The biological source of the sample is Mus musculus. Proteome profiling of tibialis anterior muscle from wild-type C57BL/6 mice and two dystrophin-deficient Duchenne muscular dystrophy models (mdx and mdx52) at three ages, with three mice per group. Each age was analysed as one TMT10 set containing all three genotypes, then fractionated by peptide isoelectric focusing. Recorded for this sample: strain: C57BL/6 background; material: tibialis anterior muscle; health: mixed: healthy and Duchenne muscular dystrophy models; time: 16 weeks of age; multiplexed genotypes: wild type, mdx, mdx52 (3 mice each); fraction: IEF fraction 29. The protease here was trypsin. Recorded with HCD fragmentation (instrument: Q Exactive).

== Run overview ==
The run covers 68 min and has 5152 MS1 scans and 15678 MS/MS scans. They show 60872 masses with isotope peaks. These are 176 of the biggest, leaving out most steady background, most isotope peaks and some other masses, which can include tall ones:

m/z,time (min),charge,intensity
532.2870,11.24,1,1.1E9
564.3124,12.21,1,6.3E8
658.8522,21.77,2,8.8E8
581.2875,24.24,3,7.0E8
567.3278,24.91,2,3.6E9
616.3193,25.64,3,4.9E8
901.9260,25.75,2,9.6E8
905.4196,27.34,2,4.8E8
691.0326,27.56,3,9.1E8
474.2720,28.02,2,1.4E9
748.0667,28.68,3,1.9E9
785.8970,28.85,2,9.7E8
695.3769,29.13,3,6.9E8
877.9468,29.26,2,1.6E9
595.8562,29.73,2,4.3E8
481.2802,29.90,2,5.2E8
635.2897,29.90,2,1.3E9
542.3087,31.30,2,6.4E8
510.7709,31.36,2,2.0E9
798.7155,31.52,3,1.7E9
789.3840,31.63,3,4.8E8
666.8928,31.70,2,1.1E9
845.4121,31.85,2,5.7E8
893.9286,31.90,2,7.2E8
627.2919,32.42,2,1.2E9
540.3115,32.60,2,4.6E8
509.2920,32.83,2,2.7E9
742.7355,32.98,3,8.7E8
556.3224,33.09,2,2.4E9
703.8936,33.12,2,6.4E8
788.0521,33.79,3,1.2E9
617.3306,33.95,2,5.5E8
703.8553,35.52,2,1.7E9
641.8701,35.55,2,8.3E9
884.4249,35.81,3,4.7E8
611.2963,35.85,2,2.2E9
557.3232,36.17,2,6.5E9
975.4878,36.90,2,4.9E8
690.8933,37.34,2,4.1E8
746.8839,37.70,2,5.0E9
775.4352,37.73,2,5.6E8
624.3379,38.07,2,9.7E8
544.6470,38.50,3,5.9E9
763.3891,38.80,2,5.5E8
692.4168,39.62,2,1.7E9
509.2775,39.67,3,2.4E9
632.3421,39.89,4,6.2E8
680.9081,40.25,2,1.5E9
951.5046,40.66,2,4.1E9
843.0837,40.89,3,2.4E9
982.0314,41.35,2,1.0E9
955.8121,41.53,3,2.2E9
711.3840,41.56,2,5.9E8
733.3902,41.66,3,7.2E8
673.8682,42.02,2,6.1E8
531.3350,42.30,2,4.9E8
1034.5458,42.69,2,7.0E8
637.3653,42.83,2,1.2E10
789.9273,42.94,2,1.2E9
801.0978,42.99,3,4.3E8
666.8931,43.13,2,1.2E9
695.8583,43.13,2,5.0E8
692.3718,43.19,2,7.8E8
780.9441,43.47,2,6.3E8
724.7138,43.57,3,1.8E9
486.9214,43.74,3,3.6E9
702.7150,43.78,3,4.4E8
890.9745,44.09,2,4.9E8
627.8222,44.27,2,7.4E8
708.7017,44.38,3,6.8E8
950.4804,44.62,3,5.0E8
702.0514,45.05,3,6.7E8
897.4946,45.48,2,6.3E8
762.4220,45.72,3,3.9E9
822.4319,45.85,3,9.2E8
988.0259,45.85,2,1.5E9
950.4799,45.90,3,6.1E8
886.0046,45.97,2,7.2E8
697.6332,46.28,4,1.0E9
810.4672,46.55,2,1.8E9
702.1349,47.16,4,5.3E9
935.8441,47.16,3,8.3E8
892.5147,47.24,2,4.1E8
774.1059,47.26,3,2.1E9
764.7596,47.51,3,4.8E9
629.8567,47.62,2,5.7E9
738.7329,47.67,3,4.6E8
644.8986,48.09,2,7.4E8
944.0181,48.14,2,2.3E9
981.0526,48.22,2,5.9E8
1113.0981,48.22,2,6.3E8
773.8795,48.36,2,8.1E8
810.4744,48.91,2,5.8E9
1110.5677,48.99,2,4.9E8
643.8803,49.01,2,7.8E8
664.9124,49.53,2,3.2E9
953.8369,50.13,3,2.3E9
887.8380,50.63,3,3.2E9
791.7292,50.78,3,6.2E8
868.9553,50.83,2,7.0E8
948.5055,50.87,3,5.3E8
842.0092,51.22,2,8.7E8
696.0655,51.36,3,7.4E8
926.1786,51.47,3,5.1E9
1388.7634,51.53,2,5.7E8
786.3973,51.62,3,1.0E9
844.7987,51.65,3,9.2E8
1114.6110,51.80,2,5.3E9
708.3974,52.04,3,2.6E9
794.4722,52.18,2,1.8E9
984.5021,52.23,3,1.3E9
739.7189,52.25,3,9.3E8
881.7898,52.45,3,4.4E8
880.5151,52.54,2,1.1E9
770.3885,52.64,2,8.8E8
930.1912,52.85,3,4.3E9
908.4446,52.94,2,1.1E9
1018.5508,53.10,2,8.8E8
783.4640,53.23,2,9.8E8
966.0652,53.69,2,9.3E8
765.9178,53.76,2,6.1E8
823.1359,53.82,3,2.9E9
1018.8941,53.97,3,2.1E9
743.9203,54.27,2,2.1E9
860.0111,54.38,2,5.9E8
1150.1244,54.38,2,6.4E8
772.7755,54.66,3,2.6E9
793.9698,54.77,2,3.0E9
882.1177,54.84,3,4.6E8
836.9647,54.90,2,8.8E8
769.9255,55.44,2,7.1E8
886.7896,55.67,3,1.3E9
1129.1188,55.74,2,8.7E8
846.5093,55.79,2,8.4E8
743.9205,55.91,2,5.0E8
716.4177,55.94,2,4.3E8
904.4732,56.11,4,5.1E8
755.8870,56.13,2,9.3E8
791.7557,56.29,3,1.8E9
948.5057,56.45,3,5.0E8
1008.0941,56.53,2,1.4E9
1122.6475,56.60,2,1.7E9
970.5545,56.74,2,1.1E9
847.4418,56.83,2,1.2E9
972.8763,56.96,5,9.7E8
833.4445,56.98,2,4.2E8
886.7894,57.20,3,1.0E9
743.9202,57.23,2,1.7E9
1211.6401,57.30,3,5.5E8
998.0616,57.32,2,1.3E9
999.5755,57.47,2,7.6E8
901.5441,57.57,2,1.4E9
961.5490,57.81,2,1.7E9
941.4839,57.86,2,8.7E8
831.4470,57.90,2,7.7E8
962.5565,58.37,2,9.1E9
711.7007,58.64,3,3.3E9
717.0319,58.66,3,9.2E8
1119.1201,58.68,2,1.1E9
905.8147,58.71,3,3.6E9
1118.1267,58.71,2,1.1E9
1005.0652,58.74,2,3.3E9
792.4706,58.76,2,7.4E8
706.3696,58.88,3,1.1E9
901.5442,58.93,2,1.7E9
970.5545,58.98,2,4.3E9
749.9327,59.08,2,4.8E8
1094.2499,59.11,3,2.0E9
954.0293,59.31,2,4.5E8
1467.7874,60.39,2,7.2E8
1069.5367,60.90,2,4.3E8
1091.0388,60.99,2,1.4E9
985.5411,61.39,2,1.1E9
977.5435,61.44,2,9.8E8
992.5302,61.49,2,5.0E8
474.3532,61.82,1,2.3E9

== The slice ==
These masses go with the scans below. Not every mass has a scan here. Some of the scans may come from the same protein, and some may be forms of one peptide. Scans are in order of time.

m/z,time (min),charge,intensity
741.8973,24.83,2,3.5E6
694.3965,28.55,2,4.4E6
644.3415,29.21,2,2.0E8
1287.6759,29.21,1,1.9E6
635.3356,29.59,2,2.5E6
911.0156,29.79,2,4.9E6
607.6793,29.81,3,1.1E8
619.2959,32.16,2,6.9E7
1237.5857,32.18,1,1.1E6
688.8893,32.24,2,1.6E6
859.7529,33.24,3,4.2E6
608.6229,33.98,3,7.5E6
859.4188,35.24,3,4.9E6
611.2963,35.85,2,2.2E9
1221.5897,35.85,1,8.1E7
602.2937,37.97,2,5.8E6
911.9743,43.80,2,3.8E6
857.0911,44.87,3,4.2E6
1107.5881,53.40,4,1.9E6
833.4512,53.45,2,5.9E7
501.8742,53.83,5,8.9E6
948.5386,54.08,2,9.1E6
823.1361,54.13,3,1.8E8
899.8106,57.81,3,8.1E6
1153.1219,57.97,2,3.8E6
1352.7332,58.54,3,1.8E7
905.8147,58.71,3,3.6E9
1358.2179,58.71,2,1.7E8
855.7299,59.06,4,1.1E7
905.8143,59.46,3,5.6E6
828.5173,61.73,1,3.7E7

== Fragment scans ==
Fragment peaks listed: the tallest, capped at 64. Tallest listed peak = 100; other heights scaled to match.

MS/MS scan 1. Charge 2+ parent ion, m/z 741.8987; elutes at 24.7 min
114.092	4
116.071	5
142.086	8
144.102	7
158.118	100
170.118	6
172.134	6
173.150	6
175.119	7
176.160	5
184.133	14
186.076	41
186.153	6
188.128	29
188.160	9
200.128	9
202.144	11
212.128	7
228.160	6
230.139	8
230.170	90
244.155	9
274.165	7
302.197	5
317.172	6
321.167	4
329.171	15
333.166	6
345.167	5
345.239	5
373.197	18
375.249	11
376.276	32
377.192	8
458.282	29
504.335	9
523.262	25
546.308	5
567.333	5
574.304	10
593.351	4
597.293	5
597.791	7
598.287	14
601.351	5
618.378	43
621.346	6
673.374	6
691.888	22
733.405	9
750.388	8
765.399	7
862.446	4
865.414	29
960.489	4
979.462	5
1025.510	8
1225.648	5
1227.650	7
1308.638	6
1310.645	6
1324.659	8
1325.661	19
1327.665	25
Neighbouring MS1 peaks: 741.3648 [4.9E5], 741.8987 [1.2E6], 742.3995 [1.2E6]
Matches:
* [TMT6plex]-K[Succinyl]YEDNQK[TMT6plex]: 90%
From: Laminin subunit beta-1 (Lamb1, P02469)
Fragment annotation:
y1	376.276
y2	504.335
y3	618.378
y4	733.405
y5	862.446
y6	1025.510
b1	458.282
b2	621.346
b3	750.388
b4	865.414
b5	979.462
y3-NH3	601.351
a2	593.351
tag ion	230.170

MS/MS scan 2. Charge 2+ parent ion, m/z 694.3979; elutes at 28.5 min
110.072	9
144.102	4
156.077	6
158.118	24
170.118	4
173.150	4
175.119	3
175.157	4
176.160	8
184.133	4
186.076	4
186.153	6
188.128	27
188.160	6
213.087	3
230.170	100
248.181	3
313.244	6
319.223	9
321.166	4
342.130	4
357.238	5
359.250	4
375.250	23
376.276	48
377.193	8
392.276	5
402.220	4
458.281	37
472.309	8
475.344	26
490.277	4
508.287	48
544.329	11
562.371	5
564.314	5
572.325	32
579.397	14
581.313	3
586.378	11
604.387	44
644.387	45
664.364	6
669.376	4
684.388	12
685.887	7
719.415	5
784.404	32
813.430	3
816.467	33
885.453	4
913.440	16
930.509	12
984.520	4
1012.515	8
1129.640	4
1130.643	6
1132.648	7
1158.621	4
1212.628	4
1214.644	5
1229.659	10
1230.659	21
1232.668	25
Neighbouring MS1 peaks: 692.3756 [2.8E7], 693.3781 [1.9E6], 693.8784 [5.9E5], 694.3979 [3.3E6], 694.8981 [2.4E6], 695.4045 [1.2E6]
Matches:
* [TMT6plex]-K[Succinyl]NPDEVK[TMT6plex]: 90%
From: Parvalbumin alpha (Pvalb, P32848)
Fragment annotation:
y1	376.276
y2	475.344
y3	604.387
y4	719.415
y5	816.467
y6	930.509
b1	458.281
b2	572.325
b3	669.376
b4	784.404
b5	913.440
b6	1012.515
y1-NH3	359.250
y3-H2O	586.378
a2	544.329
a5	885.453
a6	984.520
parent-NH3²⁺	685.887
int. PDE	342.130
tag ion	230.170

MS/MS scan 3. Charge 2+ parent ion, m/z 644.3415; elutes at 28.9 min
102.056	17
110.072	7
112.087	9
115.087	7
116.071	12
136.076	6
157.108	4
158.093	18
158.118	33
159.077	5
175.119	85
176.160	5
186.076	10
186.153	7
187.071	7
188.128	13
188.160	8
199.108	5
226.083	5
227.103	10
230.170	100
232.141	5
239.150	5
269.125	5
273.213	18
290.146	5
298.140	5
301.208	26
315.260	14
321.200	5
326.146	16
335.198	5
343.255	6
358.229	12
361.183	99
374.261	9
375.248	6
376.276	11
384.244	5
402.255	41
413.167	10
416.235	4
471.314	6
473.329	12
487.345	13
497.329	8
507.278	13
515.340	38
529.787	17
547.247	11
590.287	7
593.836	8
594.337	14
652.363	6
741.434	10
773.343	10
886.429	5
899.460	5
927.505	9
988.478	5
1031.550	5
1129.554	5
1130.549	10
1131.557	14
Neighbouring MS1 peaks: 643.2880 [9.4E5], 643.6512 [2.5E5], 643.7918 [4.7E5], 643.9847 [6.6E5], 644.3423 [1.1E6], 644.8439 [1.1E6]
Matches:
* [TMT6plex]-ATLPEADGER: 99%
From: Alpha-actinin-2 (Actn2, Q9JI91)
Fragment annotation:
y1	175.119
y3	361.183
y5	547.247
y7	773.343
y8	886.429
b1	301.208
b2	402.255
b3	515.340
b5	741.434
b7	927.505
y1-H2O	157.108
y1-NH3	158.093
b2-H2O	384.244
b3-H2O	497.329
a1	273.213
a2	374.261
a3	487.345
int. AD-CO	159.077
int. AD	187.071
int. PE-CO	199.108
int. PE	227.103
int. PEA	298.140
int. PEAD	413.167
imm. E	102.056
imm. R-NH3	112.087
tag ion	230.170

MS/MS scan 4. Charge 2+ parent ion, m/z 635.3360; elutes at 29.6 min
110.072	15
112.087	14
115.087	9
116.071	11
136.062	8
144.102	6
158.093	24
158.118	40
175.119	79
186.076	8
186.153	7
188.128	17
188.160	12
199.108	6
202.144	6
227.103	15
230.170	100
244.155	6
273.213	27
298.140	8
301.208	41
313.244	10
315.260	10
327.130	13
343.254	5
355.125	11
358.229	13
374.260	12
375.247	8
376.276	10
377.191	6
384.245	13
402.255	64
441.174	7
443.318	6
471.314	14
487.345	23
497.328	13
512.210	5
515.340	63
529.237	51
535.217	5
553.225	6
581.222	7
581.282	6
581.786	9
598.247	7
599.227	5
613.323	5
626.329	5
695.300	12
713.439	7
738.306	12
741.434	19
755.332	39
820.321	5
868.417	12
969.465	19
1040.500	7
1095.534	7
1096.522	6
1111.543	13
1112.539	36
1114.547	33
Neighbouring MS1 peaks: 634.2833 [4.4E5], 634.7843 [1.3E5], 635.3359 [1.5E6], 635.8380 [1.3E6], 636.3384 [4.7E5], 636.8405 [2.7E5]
Compared with scan 3, the neutral mass is about 18.01 Da lighter. Shared peaks include that scan's b1, b2, b3, b5 and y1. Moved by the same mass: that scan's y5 to 529.237, y7 to 755.332, y8 to 868.417.
Matches:
* [TMT6plex]-ATLPEAD[Dehydrated]GER: 80%
* [TMT6plex]-ATLPEADGE[Dehydrated]R: 10%
The fragments leave the site open.
From: Alpha-actinin-2 (Actn2, Q9JI91)
Fragment annotation for the first candidate:
y1	175.119
y5	529.237
y7	755.332
y8	868.417
y9	969.465
b1	301.208
b2	402.255
b3	515.340
b5	741.434
y1-NH3	158.093
y4-NH3	441.174
y5-NH3	512.210
y7-NH3	738.306
b2-H2O	384.245
b3-H2O	497.328
a1	273.213
a2	374.260
a3	487.345
a5	713.439
parent-H2O²⁺	626.329
int. PE-CO	199.108
int. PE	227.103
int. PEA	298.140
int. EAD[Dehydrated]G	355.125
int. PEAD[Dehydrated]GE	581.222
imm. R-NH3	112.087
tag ion	230.170

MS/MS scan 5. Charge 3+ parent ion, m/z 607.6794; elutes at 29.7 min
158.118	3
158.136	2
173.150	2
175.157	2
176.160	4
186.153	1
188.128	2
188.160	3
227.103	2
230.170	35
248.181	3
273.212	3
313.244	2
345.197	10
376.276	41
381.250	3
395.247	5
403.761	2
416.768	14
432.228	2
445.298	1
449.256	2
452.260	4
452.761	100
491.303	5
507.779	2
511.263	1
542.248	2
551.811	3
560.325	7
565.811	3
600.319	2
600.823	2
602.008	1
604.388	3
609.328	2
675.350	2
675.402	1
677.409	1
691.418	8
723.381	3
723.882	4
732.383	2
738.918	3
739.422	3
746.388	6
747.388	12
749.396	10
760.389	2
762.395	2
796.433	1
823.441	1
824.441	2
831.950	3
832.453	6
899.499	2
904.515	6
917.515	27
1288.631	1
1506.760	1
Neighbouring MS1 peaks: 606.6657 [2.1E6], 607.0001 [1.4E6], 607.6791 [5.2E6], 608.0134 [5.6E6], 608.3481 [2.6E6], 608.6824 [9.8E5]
Matches:
* [TMT6plex]-DSK[TMT6plex]DPESLDK[TMT6plex]: 99%
From: Microtubule-associated protein (Map4, A0A0G2JFH2)
Fragment annotation:
y1	376.276
y2	491.303
y3	604.388
y4	691.418
y6	917.515
y9²⁺	738.918
b1	345.197
b2	432.228
b3²⁺	395.247
b4	904.515
b4²⁺	452.761
b6²⁺	565.811
b7²⁺	609.328
b9²⁺	723.381
y6-H2O	899.499
b7-H2O²⁺	600.319
parent-NH3³⁺	602.008
int. PE	227.103
int. SK[TMT6plex]	445.298
int. PESLD	542.248
int. SK[TMT6plex]D	560.325
tag ion	230.170
b7-H2O²⁺ iso1	600.823
b9²⁺ iso1	723.882
y9²⁺ iso1	739.422

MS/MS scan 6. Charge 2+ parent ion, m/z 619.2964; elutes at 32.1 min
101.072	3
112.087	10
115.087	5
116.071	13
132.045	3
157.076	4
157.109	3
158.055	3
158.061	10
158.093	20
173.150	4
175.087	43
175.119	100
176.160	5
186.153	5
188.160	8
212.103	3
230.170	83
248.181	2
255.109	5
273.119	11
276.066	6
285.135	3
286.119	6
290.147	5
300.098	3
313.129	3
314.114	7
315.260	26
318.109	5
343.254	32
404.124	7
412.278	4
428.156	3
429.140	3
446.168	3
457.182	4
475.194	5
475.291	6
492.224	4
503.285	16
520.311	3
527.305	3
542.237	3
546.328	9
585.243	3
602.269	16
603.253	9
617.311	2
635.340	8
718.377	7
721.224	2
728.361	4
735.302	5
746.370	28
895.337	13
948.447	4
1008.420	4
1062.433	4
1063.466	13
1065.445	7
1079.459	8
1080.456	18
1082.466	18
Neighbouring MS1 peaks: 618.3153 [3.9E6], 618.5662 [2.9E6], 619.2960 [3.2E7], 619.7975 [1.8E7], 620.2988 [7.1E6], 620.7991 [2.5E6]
Matches:
* [TMT6plex]-IC[Carbamidomethyl]DQW[Oxidation]DR: 90%
From: Alpha-actinin-2 (Actn2, Q9JI91)
Fragment annotation:
y1	175.119
y2	290.147
y3	492.224
y5	735.302
y6	895.337
b1	343.254
b2	503.285
b4	746.370
b5	948.447
b6	1063.466
y1-H2O	157.109
y1-NH3	158.093
y2-NH3	273.119
y3-NH3	475.194
y4-H2O	602.269
y4-NH3	603.253
b4-H2O	728.361
a1	315.260
a2	475.291
a4	718.377
int. C[Carbamidomethyl]D	276.066
int. W[Oxidation]D	318.109
int. C[Carbamidomethyl]DQ	404.124
int. DQW[Oxidation]	446.168
imm. Q	101.072
imm. R-NH3	112.087
tag ion	230.170

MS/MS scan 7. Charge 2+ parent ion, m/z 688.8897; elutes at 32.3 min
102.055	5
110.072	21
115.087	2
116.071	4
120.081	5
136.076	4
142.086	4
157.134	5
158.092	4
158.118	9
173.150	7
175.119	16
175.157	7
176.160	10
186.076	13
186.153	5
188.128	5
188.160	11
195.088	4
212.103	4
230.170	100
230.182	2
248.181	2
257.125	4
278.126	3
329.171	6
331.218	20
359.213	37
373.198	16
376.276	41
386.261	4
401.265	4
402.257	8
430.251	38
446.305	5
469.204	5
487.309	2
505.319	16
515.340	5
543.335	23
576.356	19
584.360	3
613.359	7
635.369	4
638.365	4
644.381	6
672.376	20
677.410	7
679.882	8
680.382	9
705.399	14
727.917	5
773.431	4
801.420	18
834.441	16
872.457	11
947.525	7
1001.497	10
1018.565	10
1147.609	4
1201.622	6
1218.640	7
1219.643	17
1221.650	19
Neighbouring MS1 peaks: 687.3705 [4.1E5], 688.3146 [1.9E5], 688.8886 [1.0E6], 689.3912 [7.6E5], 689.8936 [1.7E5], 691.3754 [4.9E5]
Matches:
* [TMT6plex]-EALEEAEK[TMT6plex]: 99%
From: Laminin subunit beta-1 (Lamb1, P02469)
Fragment annotation:
y1	376.276
y2	505.319
y3	576.356
y4	705.399
y5	834.441
y6	947.525
y7	1018.565
b1	359.213
b2	430.251
b3	543.335
b4	672.376
b5	801.420
b6	872.457
b7	1001.497
y2-H2O	487.309
a1	331.218
a2	402.257
a3	515.340
a4	644.381
parent-H2O²⁺	679.882
imm. E	102.055
tag ion	230.170
parent-H2O²⁺ iso1	680.382

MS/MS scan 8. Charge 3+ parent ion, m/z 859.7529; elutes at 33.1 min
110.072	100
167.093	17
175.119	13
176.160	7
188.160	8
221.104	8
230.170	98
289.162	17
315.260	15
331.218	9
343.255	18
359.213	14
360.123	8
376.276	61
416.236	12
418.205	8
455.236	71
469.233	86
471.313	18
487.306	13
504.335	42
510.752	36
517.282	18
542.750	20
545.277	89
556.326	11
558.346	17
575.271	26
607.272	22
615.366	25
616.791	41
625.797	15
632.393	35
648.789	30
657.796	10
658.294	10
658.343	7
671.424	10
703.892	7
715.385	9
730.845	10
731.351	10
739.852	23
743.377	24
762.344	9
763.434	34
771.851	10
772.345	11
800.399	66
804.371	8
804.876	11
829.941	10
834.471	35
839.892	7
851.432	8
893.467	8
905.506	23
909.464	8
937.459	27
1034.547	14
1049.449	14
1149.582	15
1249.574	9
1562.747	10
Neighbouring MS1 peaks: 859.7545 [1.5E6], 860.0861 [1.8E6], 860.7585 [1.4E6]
Matches:
* [TMT6plex]-EGEPTGHM[Oxidation]ETLDEAAMQQK[TMT6plex] via the M+1 peak: 99%
From: Cardiomyopathy-associated protein 5 (Cmya5, Q70KF4)
Fragment annotation:
y1	376.276
y2	504.335
y3	632.393
y4	763.434
y5	834.471
y6	905.506
y7	1034.547
y8	1149.582
b1	359.213
b2	416.236
b3	545.277
b5	743.377
b6	800.399
b7	937.459
b7²⁺	469.233
b8²⁺	542.750
b9²⁺	607.272
b10²⁺	657.796
b12²⁺	771.851
y2-NH3	487.306
y3-NH3	615.366
b10-H2O²⁺	648.789
a1	331.218
a3	517.282
a5	715.385
a7	909.464
imm. H	110.072
tag ion	230.170
b10²⁺ iso1	658.294

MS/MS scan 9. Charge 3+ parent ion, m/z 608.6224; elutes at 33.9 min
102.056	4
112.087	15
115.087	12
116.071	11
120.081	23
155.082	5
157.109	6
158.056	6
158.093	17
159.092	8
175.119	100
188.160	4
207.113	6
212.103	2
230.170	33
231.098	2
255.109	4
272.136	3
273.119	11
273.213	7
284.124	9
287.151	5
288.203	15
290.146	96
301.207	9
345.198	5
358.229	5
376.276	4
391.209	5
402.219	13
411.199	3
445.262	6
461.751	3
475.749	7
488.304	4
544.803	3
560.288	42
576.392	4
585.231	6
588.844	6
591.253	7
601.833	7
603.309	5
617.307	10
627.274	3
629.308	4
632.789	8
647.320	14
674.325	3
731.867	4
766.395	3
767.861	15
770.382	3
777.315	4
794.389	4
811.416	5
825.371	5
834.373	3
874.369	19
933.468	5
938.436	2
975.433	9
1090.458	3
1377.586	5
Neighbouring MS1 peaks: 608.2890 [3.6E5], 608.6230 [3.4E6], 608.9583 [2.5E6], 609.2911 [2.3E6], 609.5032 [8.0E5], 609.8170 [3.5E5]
Matches:
* [TMT6plex]-AGSDSFRPGEWDDR: 99%
From: Protein lifeguard 3 (Tmbim1, Q8BJZ3)
Fragment annotation:
y1	175.119
y2	290.146
y4	591.253
y6	777.315
y7	874.369
y10²⁺	632.789
b1	301.207
b2	358.229
b3	445.262
b4	560.288
b5	647.320
b6	794.389
b7²⁺	475.749
b10²⁺	617.307
b12²⁺	767.861
b13²⁺	825.371
y1-H2O	157.109
y1-NH3	158.093
y2-H2O	272.136
y2-NH3	273.119
b5-H2O	629.308
b7-NH3	933.468
a1	273.213
a6	766.395
int. PG	155.082
int. PGE	284.124
int. SFR	391.209
int. PGEWD	585.231
imm. E	102.056
imm. R-NH3	112.087
imm. F	120.081
imm. W	159.092
tag ion	230.170

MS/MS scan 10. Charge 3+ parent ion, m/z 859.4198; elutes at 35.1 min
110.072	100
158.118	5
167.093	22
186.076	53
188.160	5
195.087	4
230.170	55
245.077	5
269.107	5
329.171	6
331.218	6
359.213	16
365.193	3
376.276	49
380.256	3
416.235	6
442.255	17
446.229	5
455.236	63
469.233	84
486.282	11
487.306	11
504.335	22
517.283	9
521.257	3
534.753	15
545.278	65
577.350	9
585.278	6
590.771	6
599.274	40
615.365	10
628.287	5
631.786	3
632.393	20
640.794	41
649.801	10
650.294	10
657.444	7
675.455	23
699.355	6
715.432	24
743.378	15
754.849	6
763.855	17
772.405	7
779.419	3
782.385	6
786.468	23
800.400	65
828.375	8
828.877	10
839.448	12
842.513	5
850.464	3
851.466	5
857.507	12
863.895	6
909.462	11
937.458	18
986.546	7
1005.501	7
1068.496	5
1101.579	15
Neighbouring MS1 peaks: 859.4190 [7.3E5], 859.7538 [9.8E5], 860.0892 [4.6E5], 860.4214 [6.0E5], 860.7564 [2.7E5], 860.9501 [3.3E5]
Matches:
* [TMT6plex]-EGEPTGHMETLDEAAM[Oxidation]QQK[TMT6plex]: 99%
From: Cardiomyopathy-associated protein 5 (Cmya5, Q70KF4)
Fragment annotation:
y1	376.276
y2	504.335
y3	632.393
y5	850.464
b1	359.213
b2	416.235
b3	545.278
b5	743.378
b6	800.400
b7	937.458
b7²⁺	469.233
b8	1068.496
b8²⁺	534.753
b9²⁺	599.274
b10²⁺	649.801
b12²⁺	763.855
b13²⁺	828.375
b14²⁺	863.895
y2-NH3	487.306
y3-NH3	615.365
y4-CH4SO	715.432
y5-CH4SO	786.468
y6-CH4SO	857.507
y7-CH4SO	986.546
y8-CH4SO	1101.579
b6-H2O	782.385
b10-H2O²⁺	640.794
b12-H2O²⁺	754.849
a1	331.218
a3	517.283
a6	772.405
a7	909.462
int. GH-CO	167.093
int. GH	195.087
int. DE	245.077
int. HM	269.107
imm. H	110.072
tag ion	230.170
b13²⁺ iso1	828.877

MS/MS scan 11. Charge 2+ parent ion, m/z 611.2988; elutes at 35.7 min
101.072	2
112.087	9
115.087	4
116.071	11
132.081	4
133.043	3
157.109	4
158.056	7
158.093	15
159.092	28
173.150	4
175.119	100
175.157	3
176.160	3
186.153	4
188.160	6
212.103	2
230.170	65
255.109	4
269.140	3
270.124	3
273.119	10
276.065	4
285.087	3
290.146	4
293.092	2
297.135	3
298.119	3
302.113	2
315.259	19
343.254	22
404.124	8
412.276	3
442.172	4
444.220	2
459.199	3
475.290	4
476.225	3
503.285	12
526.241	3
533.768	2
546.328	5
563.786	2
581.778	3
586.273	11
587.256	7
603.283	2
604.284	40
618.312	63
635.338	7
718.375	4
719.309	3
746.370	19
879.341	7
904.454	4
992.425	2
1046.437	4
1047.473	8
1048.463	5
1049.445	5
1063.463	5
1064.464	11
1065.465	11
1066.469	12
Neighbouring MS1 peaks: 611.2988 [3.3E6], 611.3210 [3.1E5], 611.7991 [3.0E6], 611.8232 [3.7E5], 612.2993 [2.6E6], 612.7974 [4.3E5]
Against scan 6, the neutral mass is about 16.00 Da lighter. The peaks in common include that scan's b1, b2, b4, y1 and y2. Moved by the same mass: that scan's b6 to 1047.473, y3 to 476.225, y5 to 719.309, y6 to 879.341.
Matches:
* [TMT6plex]-IC[Carbamidomethyl]DQWDR: 99%
From: Alpha-actinin-2 (Actn2, Q9JI91)
Fragment annotation:
y1	175.119
y2	290.146
y3	476.225
y4	604.284
y5	719.309
y6	879.341
b1	343.254
b2	503.285
b3	618.312
b4	746.370
b6	1047.473
y1-H2O	157.109
y1-NH3	158.093
y2-NH3	273.119
y3-NH3	459.199
y4-H2O	586.273
y4-NH3	587.256
a1	315.259
a2	475.290
a4	718.375
int. C[Carbamidomethyl]D	276.065
int. WD	302.113
int. C[Carbamidomethyl]DQ	404.124
imm. Q	101.072
imm. R-NH3	112.087
imm. C(cam)	133.043
imm. W	159.092
tag ion	230.170

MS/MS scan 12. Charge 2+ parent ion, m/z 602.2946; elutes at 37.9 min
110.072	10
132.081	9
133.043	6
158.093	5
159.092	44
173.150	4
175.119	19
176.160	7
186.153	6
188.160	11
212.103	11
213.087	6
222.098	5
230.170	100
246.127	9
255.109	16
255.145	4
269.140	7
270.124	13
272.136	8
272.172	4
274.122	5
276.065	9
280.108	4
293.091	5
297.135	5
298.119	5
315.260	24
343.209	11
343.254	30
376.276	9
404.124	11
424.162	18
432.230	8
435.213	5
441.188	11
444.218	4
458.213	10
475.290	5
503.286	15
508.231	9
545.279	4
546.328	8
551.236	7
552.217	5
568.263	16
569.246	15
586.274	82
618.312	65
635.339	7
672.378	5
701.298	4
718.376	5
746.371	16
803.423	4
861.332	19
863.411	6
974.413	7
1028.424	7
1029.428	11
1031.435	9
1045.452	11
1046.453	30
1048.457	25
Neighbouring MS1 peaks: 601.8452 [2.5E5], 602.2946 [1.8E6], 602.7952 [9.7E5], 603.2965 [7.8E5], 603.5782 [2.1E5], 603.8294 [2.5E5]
Against scan 11, the neutral mass is about 18.01 Da lighter. Shared peaks include that scan's b1, b2, b3, b4 and y1. Shifted by that mass: scan 11's y2 to 272.136, y3 to 458.213, y4 to 586.274, y5 to 701.298, y6 to 861.332.
Matches:
* [TMT6plex]-IC[Carbamidomethyl]DQWD[Dehydrated]R: 90%
From: Alpha-actinin-2 (Actn2, Q9JI91)
Fragment annotation:
y1	175.119
y2	272.136
y3	458.213
y4	586.274
y5	701.298
y6	861.332
b1	343.254
b2	503.286
b3	618.312
b4	746.371
y1-NH3	158.093
y2-NH3	255.109
y3-NH3	441.188
y4-H2O	568.263
y4-NH3	569.246
a1	315.260
a2	475.290
a4	718.376
int. C[Carbamidomethyl]D	276.065
int. C[Carbamidomethyl]DQ	404.124
imm. C(cam)	133.043
imm. W	159.092
tag ion	230.170

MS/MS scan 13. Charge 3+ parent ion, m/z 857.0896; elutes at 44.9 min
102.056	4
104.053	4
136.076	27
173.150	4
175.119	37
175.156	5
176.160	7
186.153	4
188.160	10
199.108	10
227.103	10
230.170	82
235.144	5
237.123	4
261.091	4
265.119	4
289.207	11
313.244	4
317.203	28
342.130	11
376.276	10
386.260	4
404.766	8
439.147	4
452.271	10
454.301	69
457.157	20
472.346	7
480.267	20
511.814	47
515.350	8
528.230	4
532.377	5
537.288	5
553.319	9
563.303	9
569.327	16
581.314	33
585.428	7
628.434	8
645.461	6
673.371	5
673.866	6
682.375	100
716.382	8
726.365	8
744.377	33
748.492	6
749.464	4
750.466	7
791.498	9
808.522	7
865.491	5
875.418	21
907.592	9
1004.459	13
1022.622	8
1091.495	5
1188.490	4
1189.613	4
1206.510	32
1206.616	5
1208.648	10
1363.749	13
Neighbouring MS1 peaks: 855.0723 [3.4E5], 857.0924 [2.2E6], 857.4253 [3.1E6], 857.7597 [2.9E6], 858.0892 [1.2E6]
Matches:
* [TMT6plex]-SYTYMESDPEDDVYLK[TMT6plex]R: 99%
From: Large ribosomal subunit protein uL1m (Mrpl1, Q99N96)
Fragment annotation:
y1	175.119
y2	532.377
y3	645.461
y4	808.522
y4²⁺	404.766
y5	907.592
y5²⁺	454.301
y6	1022.622
y6²⁺	511.814
y7²⁺	569.327
y9	1363.749
y9²⁺	682.375
b1	317.203
b2	480.267
b3	581.314
b4	744.377
b5	875.418
b6	1004.459
b7	1091.495
b8	1206.510
y2-NH3	515.350
y3-NH3	628.434
y4-NH3	791.498
y9-H2O²⁺	673.371
y9-NH3²⁺	673.866
b3-H2O	563.303
b4-H2O	726.365
a1	289.207
a2	452.271
a3	553.319
a4	716.382
int. PE-CO	199.108
int. PE	227.103
int. YT-CO	237.123
int. ME	261.091
int. YT	265.119
int. DPE	342.130
int. DPED	457.157
imm. E	102.056
imm. M	104.053
imm. Y	136.076
tag ion	230.170

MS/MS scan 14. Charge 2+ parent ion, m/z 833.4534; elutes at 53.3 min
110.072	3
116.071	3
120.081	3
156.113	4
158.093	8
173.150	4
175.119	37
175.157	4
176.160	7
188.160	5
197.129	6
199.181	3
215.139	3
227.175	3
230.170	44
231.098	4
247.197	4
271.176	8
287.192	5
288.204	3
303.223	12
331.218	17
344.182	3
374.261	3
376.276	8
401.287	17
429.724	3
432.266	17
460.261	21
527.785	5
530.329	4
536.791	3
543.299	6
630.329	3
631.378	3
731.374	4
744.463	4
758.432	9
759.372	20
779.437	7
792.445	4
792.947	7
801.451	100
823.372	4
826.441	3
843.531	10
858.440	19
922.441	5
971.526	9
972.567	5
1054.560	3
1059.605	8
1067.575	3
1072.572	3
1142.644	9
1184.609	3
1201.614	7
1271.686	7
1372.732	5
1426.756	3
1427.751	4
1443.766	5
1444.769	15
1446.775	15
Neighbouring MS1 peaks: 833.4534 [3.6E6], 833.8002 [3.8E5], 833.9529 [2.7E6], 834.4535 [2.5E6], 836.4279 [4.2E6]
Matches:
* [TMT6plex]-TEM[Oxidation]SEVLTEILR: 99%
From: Mitochondrial import inner membrane translocase subunit TIM44 (Timm44, O35857)
Fragment annotation:
y1	175.119
y2	288.204
y3	401.287
y4	530.329
y5	631.378
y6	744.463
y7	843.531
y8	972.567
y9	1059.605
b1	331.218
b2	460.261
b5	823.372
b6	922.441
y1-NH3	158.093
y2-NH3	271.176
y10-CH4SO	1142.644
y11-CH4SO	1271.686
b3-CH4SO	543.299
b4-CH4SO	630.329
b5-CH4SO	759.372
b6-CH4SO	858.440
b7-CH4SO	971.526
b8-CH4SO	1072.572
b9-CH4SO	1201.614
a1	303.223
a2	432.266
parent-CH4SO²⁺	801.451
int. LTE	344.182
tag ion	230.170

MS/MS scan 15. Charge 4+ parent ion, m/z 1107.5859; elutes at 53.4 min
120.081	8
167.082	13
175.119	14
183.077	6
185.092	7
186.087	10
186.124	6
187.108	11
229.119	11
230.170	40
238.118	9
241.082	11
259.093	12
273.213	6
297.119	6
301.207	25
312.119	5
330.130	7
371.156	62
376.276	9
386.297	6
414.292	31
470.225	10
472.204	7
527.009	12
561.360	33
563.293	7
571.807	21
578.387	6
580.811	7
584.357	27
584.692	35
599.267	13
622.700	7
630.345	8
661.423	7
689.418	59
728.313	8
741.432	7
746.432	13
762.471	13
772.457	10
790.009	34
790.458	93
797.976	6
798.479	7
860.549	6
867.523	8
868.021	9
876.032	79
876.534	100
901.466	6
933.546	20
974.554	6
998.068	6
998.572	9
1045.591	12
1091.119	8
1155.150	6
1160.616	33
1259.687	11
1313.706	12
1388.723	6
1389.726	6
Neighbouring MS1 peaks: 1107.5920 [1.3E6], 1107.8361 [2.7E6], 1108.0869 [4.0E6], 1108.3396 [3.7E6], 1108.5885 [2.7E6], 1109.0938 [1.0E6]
Matches:
* [TMT6plex]-ALFQTPSADVEEANVSETGASVEN[Deamidated]GDK[TMT6plex]TFISQLK[TMT6plex]R: 98%
From: Isoform 3 of Titin (Ttn, A2ASS6-3)
Fragment annotation:
y1	175.119
y5	860.549
y9²⁺	790.009
y9³⁺	527.009
y11²⁺	876.032
y11³⁺	584.357
y12²⁺	933.546
y12³⁺	622.700
y13²⁺	998.068
y15²⁺	1091.119
y17²⁺	1155.150
y20²⁺	1313.706
b1	301.207
b2	414.292
b3	561.360
b4	689.418
b7	974.554
b8	1045.591
b9	1160.616
b10	1259.687
b11	1388.723
y11-NH3²⁺	867.523
b5-H2O	772.457
a1	273.213
a2	386.297
a4	661.423
int. PS-H2O	167.082
int. PS	185.092
int. AN	186.087
int. VS	187.108
int. VE	229.119
int. EE-H2O	241.082
int. EE	259.093
int. EEA-H2O	312.119
int. EEA	330.130
int. PSAD	371.156
int. PSADV	470.225
int. PSADVE	599.267
imm. F	120.081
tag ion	230.170
y11³⁺ iso1	584.692
y11-NH3²⁺ iso1	868.021
y11²⁺ iso1	876.534
y13²⁺ iso1	998.572
b11 iso1	1389.726

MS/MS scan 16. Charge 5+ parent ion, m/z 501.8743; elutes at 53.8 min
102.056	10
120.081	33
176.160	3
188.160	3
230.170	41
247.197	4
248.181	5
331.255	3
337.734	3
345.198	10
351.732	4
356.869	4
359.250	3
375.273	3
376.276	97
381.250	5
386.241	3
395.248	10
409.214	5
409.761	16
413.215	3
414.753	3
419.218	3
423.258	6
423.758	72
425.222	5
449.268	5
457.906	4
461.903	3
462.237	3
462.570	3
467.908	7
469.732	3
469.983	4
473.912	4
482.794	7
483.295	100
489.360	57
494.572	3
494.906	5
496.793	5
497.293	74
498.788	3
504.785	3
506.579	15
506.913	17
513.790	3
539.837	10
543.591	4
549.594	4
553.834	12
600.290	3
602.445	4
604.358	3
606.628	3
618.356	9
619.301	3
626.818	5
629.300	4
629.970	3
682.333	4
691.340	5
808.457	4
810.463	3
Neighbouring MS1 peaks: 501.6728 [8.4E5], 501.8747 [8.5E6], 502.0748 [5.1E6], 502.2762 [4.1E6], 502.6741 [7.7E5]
Matches: no peptide assigned

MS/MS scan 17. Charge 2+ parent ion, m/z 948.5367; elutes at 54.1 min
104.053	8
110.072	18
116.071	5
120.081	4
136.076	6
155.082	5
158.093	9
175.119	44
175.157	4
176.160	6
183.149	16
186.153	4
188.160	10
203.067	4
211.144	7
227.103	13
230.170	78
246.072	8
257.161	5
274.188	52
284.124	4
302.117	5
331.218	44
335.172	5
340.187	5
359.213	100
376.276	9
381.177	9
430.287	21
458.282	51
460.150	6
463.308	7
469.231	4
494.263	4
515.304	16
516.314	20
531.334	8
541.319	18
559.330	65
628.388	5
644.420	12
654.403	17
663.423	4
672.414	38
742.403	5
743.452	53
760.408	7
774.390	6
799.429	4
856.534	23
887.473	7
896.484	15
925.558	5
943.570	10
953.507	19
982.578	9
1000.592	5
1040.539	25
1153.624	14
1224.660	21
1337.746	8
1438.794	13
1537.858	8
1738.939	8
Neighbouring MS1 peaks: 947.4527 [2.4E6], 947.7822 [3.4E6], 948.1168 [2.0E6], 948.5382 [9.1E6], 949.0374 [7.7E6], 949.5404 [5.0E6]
Matches:
* [TMT6plex]-EVTIALSGPGPEIEVR: 99%
From: Hemicentin-2 (Hmcn2, A2AJ76)
Fragment annotation:
y1	175.119
y2	274.188
y4	516.314
y7	799.429
y8	896.484
y9	953.507
y10	1040.539
y11	1153.624
y12	1224.660
y13	1337.746
y14	1438.794
y15	1537.858
b1	359.213
b2	458.282
b3	559.330
b4	672.414
b5	743.452
b6	856.534
b7	943.570
b8	1000.592
y1-NH3	158.093
y2-NH3	257.161
b3-H2O	541.319
b4-H2O	654.403
b7-H2O	925.558
b8-H2O	982.578
a1	331.218
a2	430.287
a3	531.334
a4	644.420
int. GP	155.082
int. PE	227.103
int. GPE	284.124
int. PEI	340.187
int. PGPE	381.177
int. PEIE	469.231
int. PGPEI	494.263
tag ion	230.170

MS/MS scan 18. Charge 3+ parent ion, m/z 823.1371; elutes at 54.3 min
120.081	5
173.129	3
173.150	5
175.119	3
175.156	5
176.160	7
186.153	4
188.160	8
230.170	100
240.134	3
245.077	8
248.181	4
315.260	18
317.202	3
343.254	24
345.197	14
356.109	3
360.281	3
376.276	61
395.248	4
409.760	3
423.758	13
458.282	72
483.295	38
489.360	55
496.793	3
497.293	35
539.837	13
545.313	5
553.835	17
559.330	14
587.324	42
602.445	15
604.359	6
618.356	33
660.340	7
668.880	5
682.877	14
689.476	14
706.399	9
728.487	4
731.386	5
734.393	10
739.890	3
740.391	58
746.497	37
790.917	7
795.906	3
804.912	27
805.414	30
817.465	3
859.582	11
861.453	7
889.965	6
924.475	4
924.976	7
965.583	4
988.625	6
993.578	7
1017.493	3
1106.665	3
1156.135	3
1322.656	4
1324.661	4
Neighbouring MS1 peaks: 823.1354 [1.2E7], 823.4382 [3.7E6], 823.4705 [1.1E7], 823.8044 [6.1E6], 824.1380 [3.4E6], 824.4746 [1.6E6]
Matches:
* [TMT6plex]-DK[TMT6plex]SGFIEEDELGSILK[TMT6plex]: 99%
From: Parvalbumin alpha (Pvalb, P32848)
Fragment annotation:
y1	376.276
y2	489.360
y3	602.445
y4	689.476
y5	746.497
y6	859.582
y7	988.625
b1	345.197
b3²⁺	395.248
b4²⁺	423.758
b5	993.578
b5²⁺	497.293
b6	1106.665
b6²⁺	553.835
b7²⁺	618.356
b8²⁺	682.877
b9²⁺	740.391
b10²⁺	804.912
b11²⁺	861.453
b12²⁺	889.965
y5-H2O	728.487
b9-H2O²⁺	731.386
b10-H2O²⁺	795.906
b13-H2O²⁺	924.475
b13-NH3²⁺	924.976
a1	317.202
a5	965.583
parent-NH3³⁺	817.465
int. ED	245.077
imm. F	120.081
tag ion	230.170
b10²⁺ iso1	805.414

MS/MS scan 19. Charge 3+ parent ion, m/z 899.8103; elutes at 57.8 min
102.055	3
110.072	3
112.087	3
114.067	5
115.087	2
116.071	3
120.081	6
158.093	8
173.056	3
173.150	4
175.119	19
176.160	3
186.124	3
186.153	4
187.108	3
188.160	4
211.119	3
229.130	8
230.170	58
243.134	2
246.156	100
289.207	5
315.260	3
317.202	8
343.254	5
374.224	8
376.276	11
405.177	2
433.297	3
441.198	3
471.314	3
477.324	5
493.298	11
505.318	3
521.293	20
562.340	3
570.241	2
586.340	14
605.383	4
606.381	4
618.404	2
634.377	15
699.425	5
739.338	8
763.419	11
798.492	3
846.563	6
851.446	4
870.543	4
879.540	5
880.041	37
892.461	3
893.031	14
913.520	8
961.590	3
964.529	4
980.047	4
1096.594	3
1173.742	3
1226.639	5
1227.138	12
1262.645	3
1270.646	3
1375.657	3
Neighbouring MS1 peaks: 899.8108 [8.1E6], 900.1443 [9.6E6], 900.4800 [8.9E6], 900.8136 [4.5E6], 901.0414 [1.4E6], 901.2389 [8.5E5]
Matches:
* [TMT6plex]-SGFIEED[Dehydrated]ELGSILK[TMT6plex]GFSSDAR: 65%
* [TMT6plex]-SGFIEEDELGS[Dehydrated]ILK[TMT6plex]GFSSDAR: 10%
* [TMT6plex]-SGFIEEDE[Dehydrated]LGSILK[TMT6plex]GFSSDAR: 5%
The fragments leave the site open.
From: Parvalbumin alpha (Pvalb, P32848)
Fragment annotation for the first candidate:
y1	175.119
y2	246.156
y7	739.338
y8	1096.594
b1	317.202
b2	374.224
b3	521.293
b4	634.377
b5	763.419
b6	892.461
b11	1375.657
b14²⁺	980.047
b19²⁺	1226.639
y1-NH3	158.093
y2-NH3	229.130
a1	289.207
a3	493.298
a4	606.381
int. IE	243.134
imm. E	102.055
imm. R-NH3	112.087
imm. F	120.081
tag ion	230.170
b19²⁺ iso1	1227.138

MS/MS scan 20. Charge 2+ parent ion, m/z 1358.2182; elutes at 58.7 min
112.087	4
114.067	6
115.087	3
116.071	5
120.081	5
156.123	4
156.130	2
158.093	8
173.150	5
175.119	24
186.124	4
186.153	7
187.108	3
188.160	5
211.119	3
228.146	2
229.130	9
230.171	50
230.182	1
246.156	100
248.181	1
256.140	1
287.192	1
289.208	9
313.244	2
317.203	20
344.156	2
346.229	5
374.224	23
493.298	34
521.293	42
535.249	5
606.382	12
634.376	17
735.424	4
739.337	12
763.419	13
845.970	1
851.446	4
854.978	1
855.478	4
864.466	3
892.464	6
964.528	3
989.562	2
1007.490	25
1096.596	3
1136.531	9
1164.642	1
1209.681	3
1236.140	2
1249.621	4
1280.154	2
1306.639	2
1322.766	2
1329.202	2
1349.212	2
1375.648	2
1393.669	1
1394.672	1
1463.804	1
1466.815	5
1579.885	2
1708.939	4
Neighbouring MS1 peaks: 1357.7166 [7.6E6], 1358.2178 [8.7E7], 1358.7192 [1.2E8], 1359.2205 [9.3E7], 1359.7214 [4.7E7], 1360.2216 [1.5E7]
Matches:
* [TMT6plex]-SGFIEEDELGSILK[TMT6plex]GFSSDAR: 99%
From: Parvalbumin alpha (Pvalb, P32848)
Fragment annotation:
y1	175.119
y2	246.156
y5	535.249
y7	739.337
y8	1096.596
y9	1209.681
y10	1322.766
y12	1466.815
y14	1708.939
y14²⁺	854.978
b1	317.203
b2	374.224
b3	521.293
b4	634.376
b5	763.419
b6	892.464
b7	1007.490
b8	1136.531
b9	1249.621
b10	1306.639
b11	1393.669
y1-NH3	158.093
y2-H2O	228.146
y2-NH3	229.130
y3-NH3	344.156
y14-H2O²⁺	845.970
b11-H2O	1375.648
a1	289.208
a2	346.229
a3	493.298
a4	606.382
a5	735.424
a6	864.466
parent-H2O²⁺	1349.212
imm. R-NH3	112.087
imm. F	120.081
tag ion	230.171
b11 iso1	1394.672

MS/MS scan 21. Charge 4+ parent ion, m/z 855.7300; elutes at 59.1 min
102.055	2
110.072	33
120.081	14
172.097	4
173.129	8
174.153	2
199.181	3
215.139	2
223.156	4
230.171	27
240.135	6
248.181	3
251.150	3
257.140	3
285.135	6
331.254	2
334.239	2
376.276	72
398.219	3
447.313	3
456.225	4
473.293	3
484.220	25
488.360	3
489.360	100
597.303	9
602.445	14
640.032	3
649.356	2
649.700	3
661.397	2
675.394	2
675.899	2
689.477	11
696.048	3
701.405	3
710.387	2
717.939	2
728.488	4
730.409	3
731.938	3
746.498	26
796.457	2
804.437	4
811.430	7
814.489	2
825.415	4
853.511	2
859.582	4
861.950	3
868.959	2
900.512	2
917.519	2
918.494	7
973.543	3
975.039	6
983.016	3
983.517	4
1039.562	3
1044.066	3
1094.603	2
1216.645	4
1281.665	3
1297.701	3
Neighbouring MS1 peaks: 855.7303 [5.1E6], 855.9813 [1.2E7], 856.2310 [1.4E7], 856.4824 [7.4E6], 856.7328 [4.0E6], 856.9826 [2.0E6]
Matches:
* [TMT6plex]-VFHILDK[Succinyl]DK[TMT6plex]SGFIEEDELGSILK[TMT6plex]: 35%
From: Parvalbumin alpha (Pvalb, P32848), if the peptide is right
Fragment annotation:
y1	376.276
y2	489.360
y3	602.445
y4	689.477
y5	746.498
y6	859.582
b8	1297.701
b8²⁺	649.356
b12²⁺	973.543
b14²⁺	1094.603
b16²⁺	1216.645
b16³⁺	811.430
y5-H2O	728.488
int. HI-CO	223.156
int. HI	251.150
int. FH-CO	257.140
int. FH	285.135
int. FHI	398.219
int. DK[TMT6plex]	473.293
int. K[Succinyl]DK[TMT6plex]	701.405
imm. E	102.055
imm. H	110.072
imm. F	120.081
tag ion	230.171

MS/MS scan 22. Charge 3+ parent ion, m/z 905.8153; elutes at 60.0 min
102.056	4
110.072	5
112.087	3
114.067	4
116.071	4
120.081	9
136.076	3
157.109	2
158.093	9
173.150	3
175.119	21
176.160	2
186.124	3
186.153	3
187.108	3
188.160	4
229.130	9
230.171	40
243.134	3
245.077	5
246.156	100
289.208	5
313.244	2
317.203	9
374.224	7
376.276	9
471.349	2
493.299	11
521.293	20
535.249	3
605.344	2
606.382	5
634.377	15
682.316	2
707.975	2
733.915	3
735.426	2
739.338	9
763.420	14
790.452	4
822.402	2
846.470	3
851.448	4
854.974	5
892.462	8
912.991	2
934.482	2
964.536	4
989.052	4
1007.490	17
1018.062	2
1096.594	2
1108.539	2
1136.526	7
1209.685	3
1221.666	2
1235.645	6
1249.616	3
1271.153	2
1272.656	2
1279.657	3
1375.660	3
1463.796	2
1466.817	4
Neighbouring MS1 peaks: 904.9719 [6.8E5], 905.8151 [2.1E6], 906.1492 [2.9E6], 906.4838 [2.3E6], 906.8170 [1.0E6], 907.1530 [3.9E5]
Same neutral mass as scan 20, in a different charge state. The peaks in common include that scan's y1, y2, y5, y7, y8, y9, y12 and y14²⁺.
Matches:
* [TMT6plex]-SGFIEEDELGSILK[TMT6plex]GFSSDAR: 99%
From: Parvalbumin alpha (Pvalb, P32848)
Fragment annotation:
y1	175.119
y2	246.156
y5	535.249
y6	682.316
y7	739.338
y8	1096.594
y9	1209.685
y9²⁺	605.344
y12	1466.817
y12²⁺	733.915
y13²⁺	790.452
y14²⁺	854.974
b1	317.203
b2	374.224
b3	521.293
b4	634.377
b5	763.420
b6	892.462
b7	1007.490
b8	1136.526
b9	1249.616
b14²⁺	989.052
b19²⁺	1235.645
b20²⁺	1271.153
y1-H2O	157.109
y1-NH3	158.093
y2-NH3	229.130
y14-NH3²⁺	846.470
b11-H2O	1375.660
a1	289.208
a3	493.299
a4	606.382
a5	735.426
a8	1108.539
int. IE	243.134
int. ED	245.077
int. LK[TMT6plex]	471.349
imm. E	102.056
imm. R-NH3	112.087
imm. F	120.081
tag ion	230.171

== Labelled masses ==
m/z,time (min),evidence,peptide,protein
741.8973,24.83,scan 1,[TMT6plex]-K[Succinyl]YEDNQK[TMT6plex],Lamb1
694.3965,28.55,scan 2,[TMT6plex]-K[Succinyl]NPDEVK[TMT6plex],Pvalb
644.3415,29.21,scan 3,[TMT6plex]-ATLPEADGER,Actn2
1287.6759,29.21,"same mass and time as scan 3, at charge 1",[TMT6plex]-ATLPEADGER,Actn2
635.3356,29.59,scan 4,[TMT6plex]-ATLPEAD[Dehydrated]GER (site uncertain),Actn2
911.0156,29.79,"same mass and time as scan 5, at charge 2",[TMT6plex]-DSK[TMT6plex]DPESLDK[TMT6plex],Map4
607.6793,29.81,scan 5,[TMT6plex]-DSK[TMT6plex]DPESLDK[TMT6plex],Map4
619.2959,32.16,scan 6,[TMT6plex]-IC[Carbamidomethyl]DQW[Oxidation]DR,Actn2
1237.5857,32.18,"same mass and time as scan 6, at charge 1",[TMT6plex]-IC[Carbamidomethyl]DQW[Oxidation]DR,Actn2
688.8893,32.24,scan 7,[TMT6plex]-EALEEAEK[TMT6plex],Lamb1
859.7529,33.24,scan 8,[TMT6plex]-EGEPTGHM[Oxidation]ETLDEAAMQQK[TMT6plex] via the M+1 peak,Cmya5
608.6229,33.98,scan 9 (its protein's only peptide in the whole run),[TMT6plex]-AGSDSFRPGEWDDR,Tmbim1 (rests on one peptide)
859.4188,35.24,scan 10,[TMT6plex]-EGEPTGHMETLDEAAM[Oxidation]QQK[TMT6plex],Cmya5
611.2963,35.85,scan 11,[TMT6plex]-IC[Carbamidomethyl]DQWDR,Actn2
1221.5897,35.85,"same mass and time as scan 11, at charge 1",[TMT6plex]-IC[Carbamidomethyl]DQWDR,Actn2
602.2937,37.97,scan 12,[TMT6plex]-IC[Carbamidomethyl]DQWD[Dehydrated]R,Actn2
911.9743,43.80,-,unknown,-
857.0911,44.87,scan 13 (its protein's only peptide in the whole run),[TMT6plex]-SYTYMESDPEDDVYLK[TMT6plex]R,Mrpl1 (rests on one peptide)
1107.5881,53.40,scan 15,[TMT6plex]-ALFQTPSADVEEANVSETGASVEN[Deamidated]GDK[TMT6plex]TFISQLK[TMT6plex]R,Ttn
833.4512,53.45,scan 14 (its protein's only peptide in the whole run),[TMT6plex]-TEM[Oxidation]SEVLTEILR,Timm44 (rests on one peptide)
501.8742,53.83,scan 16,unknown,-
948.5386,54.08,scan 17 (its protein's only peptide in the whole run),[TMT6plex]-EVTIALSGPGPEIEVR,Hmcn2 (rests on one peptide)
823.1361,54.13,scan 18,[TMT6plex]-DK[TMT6plex]SGFIEEDELGSILK[TMT6plex],Pvalb
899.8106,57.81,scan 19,[TMT6plex]-SGFIEED[Dehydrated]ELGSILK[TMT6plex]GFSSDAR (site uncertain),Pvalb
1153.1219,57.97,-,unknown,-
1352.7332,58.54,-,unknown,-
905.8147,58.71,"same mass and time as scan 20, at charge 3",[TMT6plex]-SGFIEEDELGSILK[TMT6plex]GFSSDAR,Pvalb
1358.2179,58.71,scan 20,[TMT6plex]-SGFIEEDELGSILK[TMT6plex]GFSSDAR,Pvalb
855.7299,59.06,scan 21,[TMT6plex]-VFHILDK[Succinyl]DK[TMT6plex]SGFIEEDELGSILK[TMT6plex] (only a guess),"Pvalb, if the peptide is right"
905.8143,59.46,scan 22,[TMT6plex]-SGFIEEDELGSILK[TMT6plex]GFSSDAR,Pvalb
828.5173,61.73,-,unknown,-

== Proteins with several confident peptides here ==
- Scans 1 and 7: 2 peptides of Laminin subunit beta-1 (Lamb1, P02469). These scans cover residues 1597-1604 and 1746-1752 of its 1786 residues.
- Scans 2, 18, 19, 20 and 22: 3 peptides of Parvalbumin alpha (Pvalb, P32848). These scans cover residues 39-45 and 54-76 of its 110 residues. Scan 21 may belong here too.
- Scans 3, 4, 6, 11 and 12: 2 peptides of Alpha-actinin-2 (Actn2, Q9JI91). These scans cover residues 486-492 and 563-572 of its 894 residues.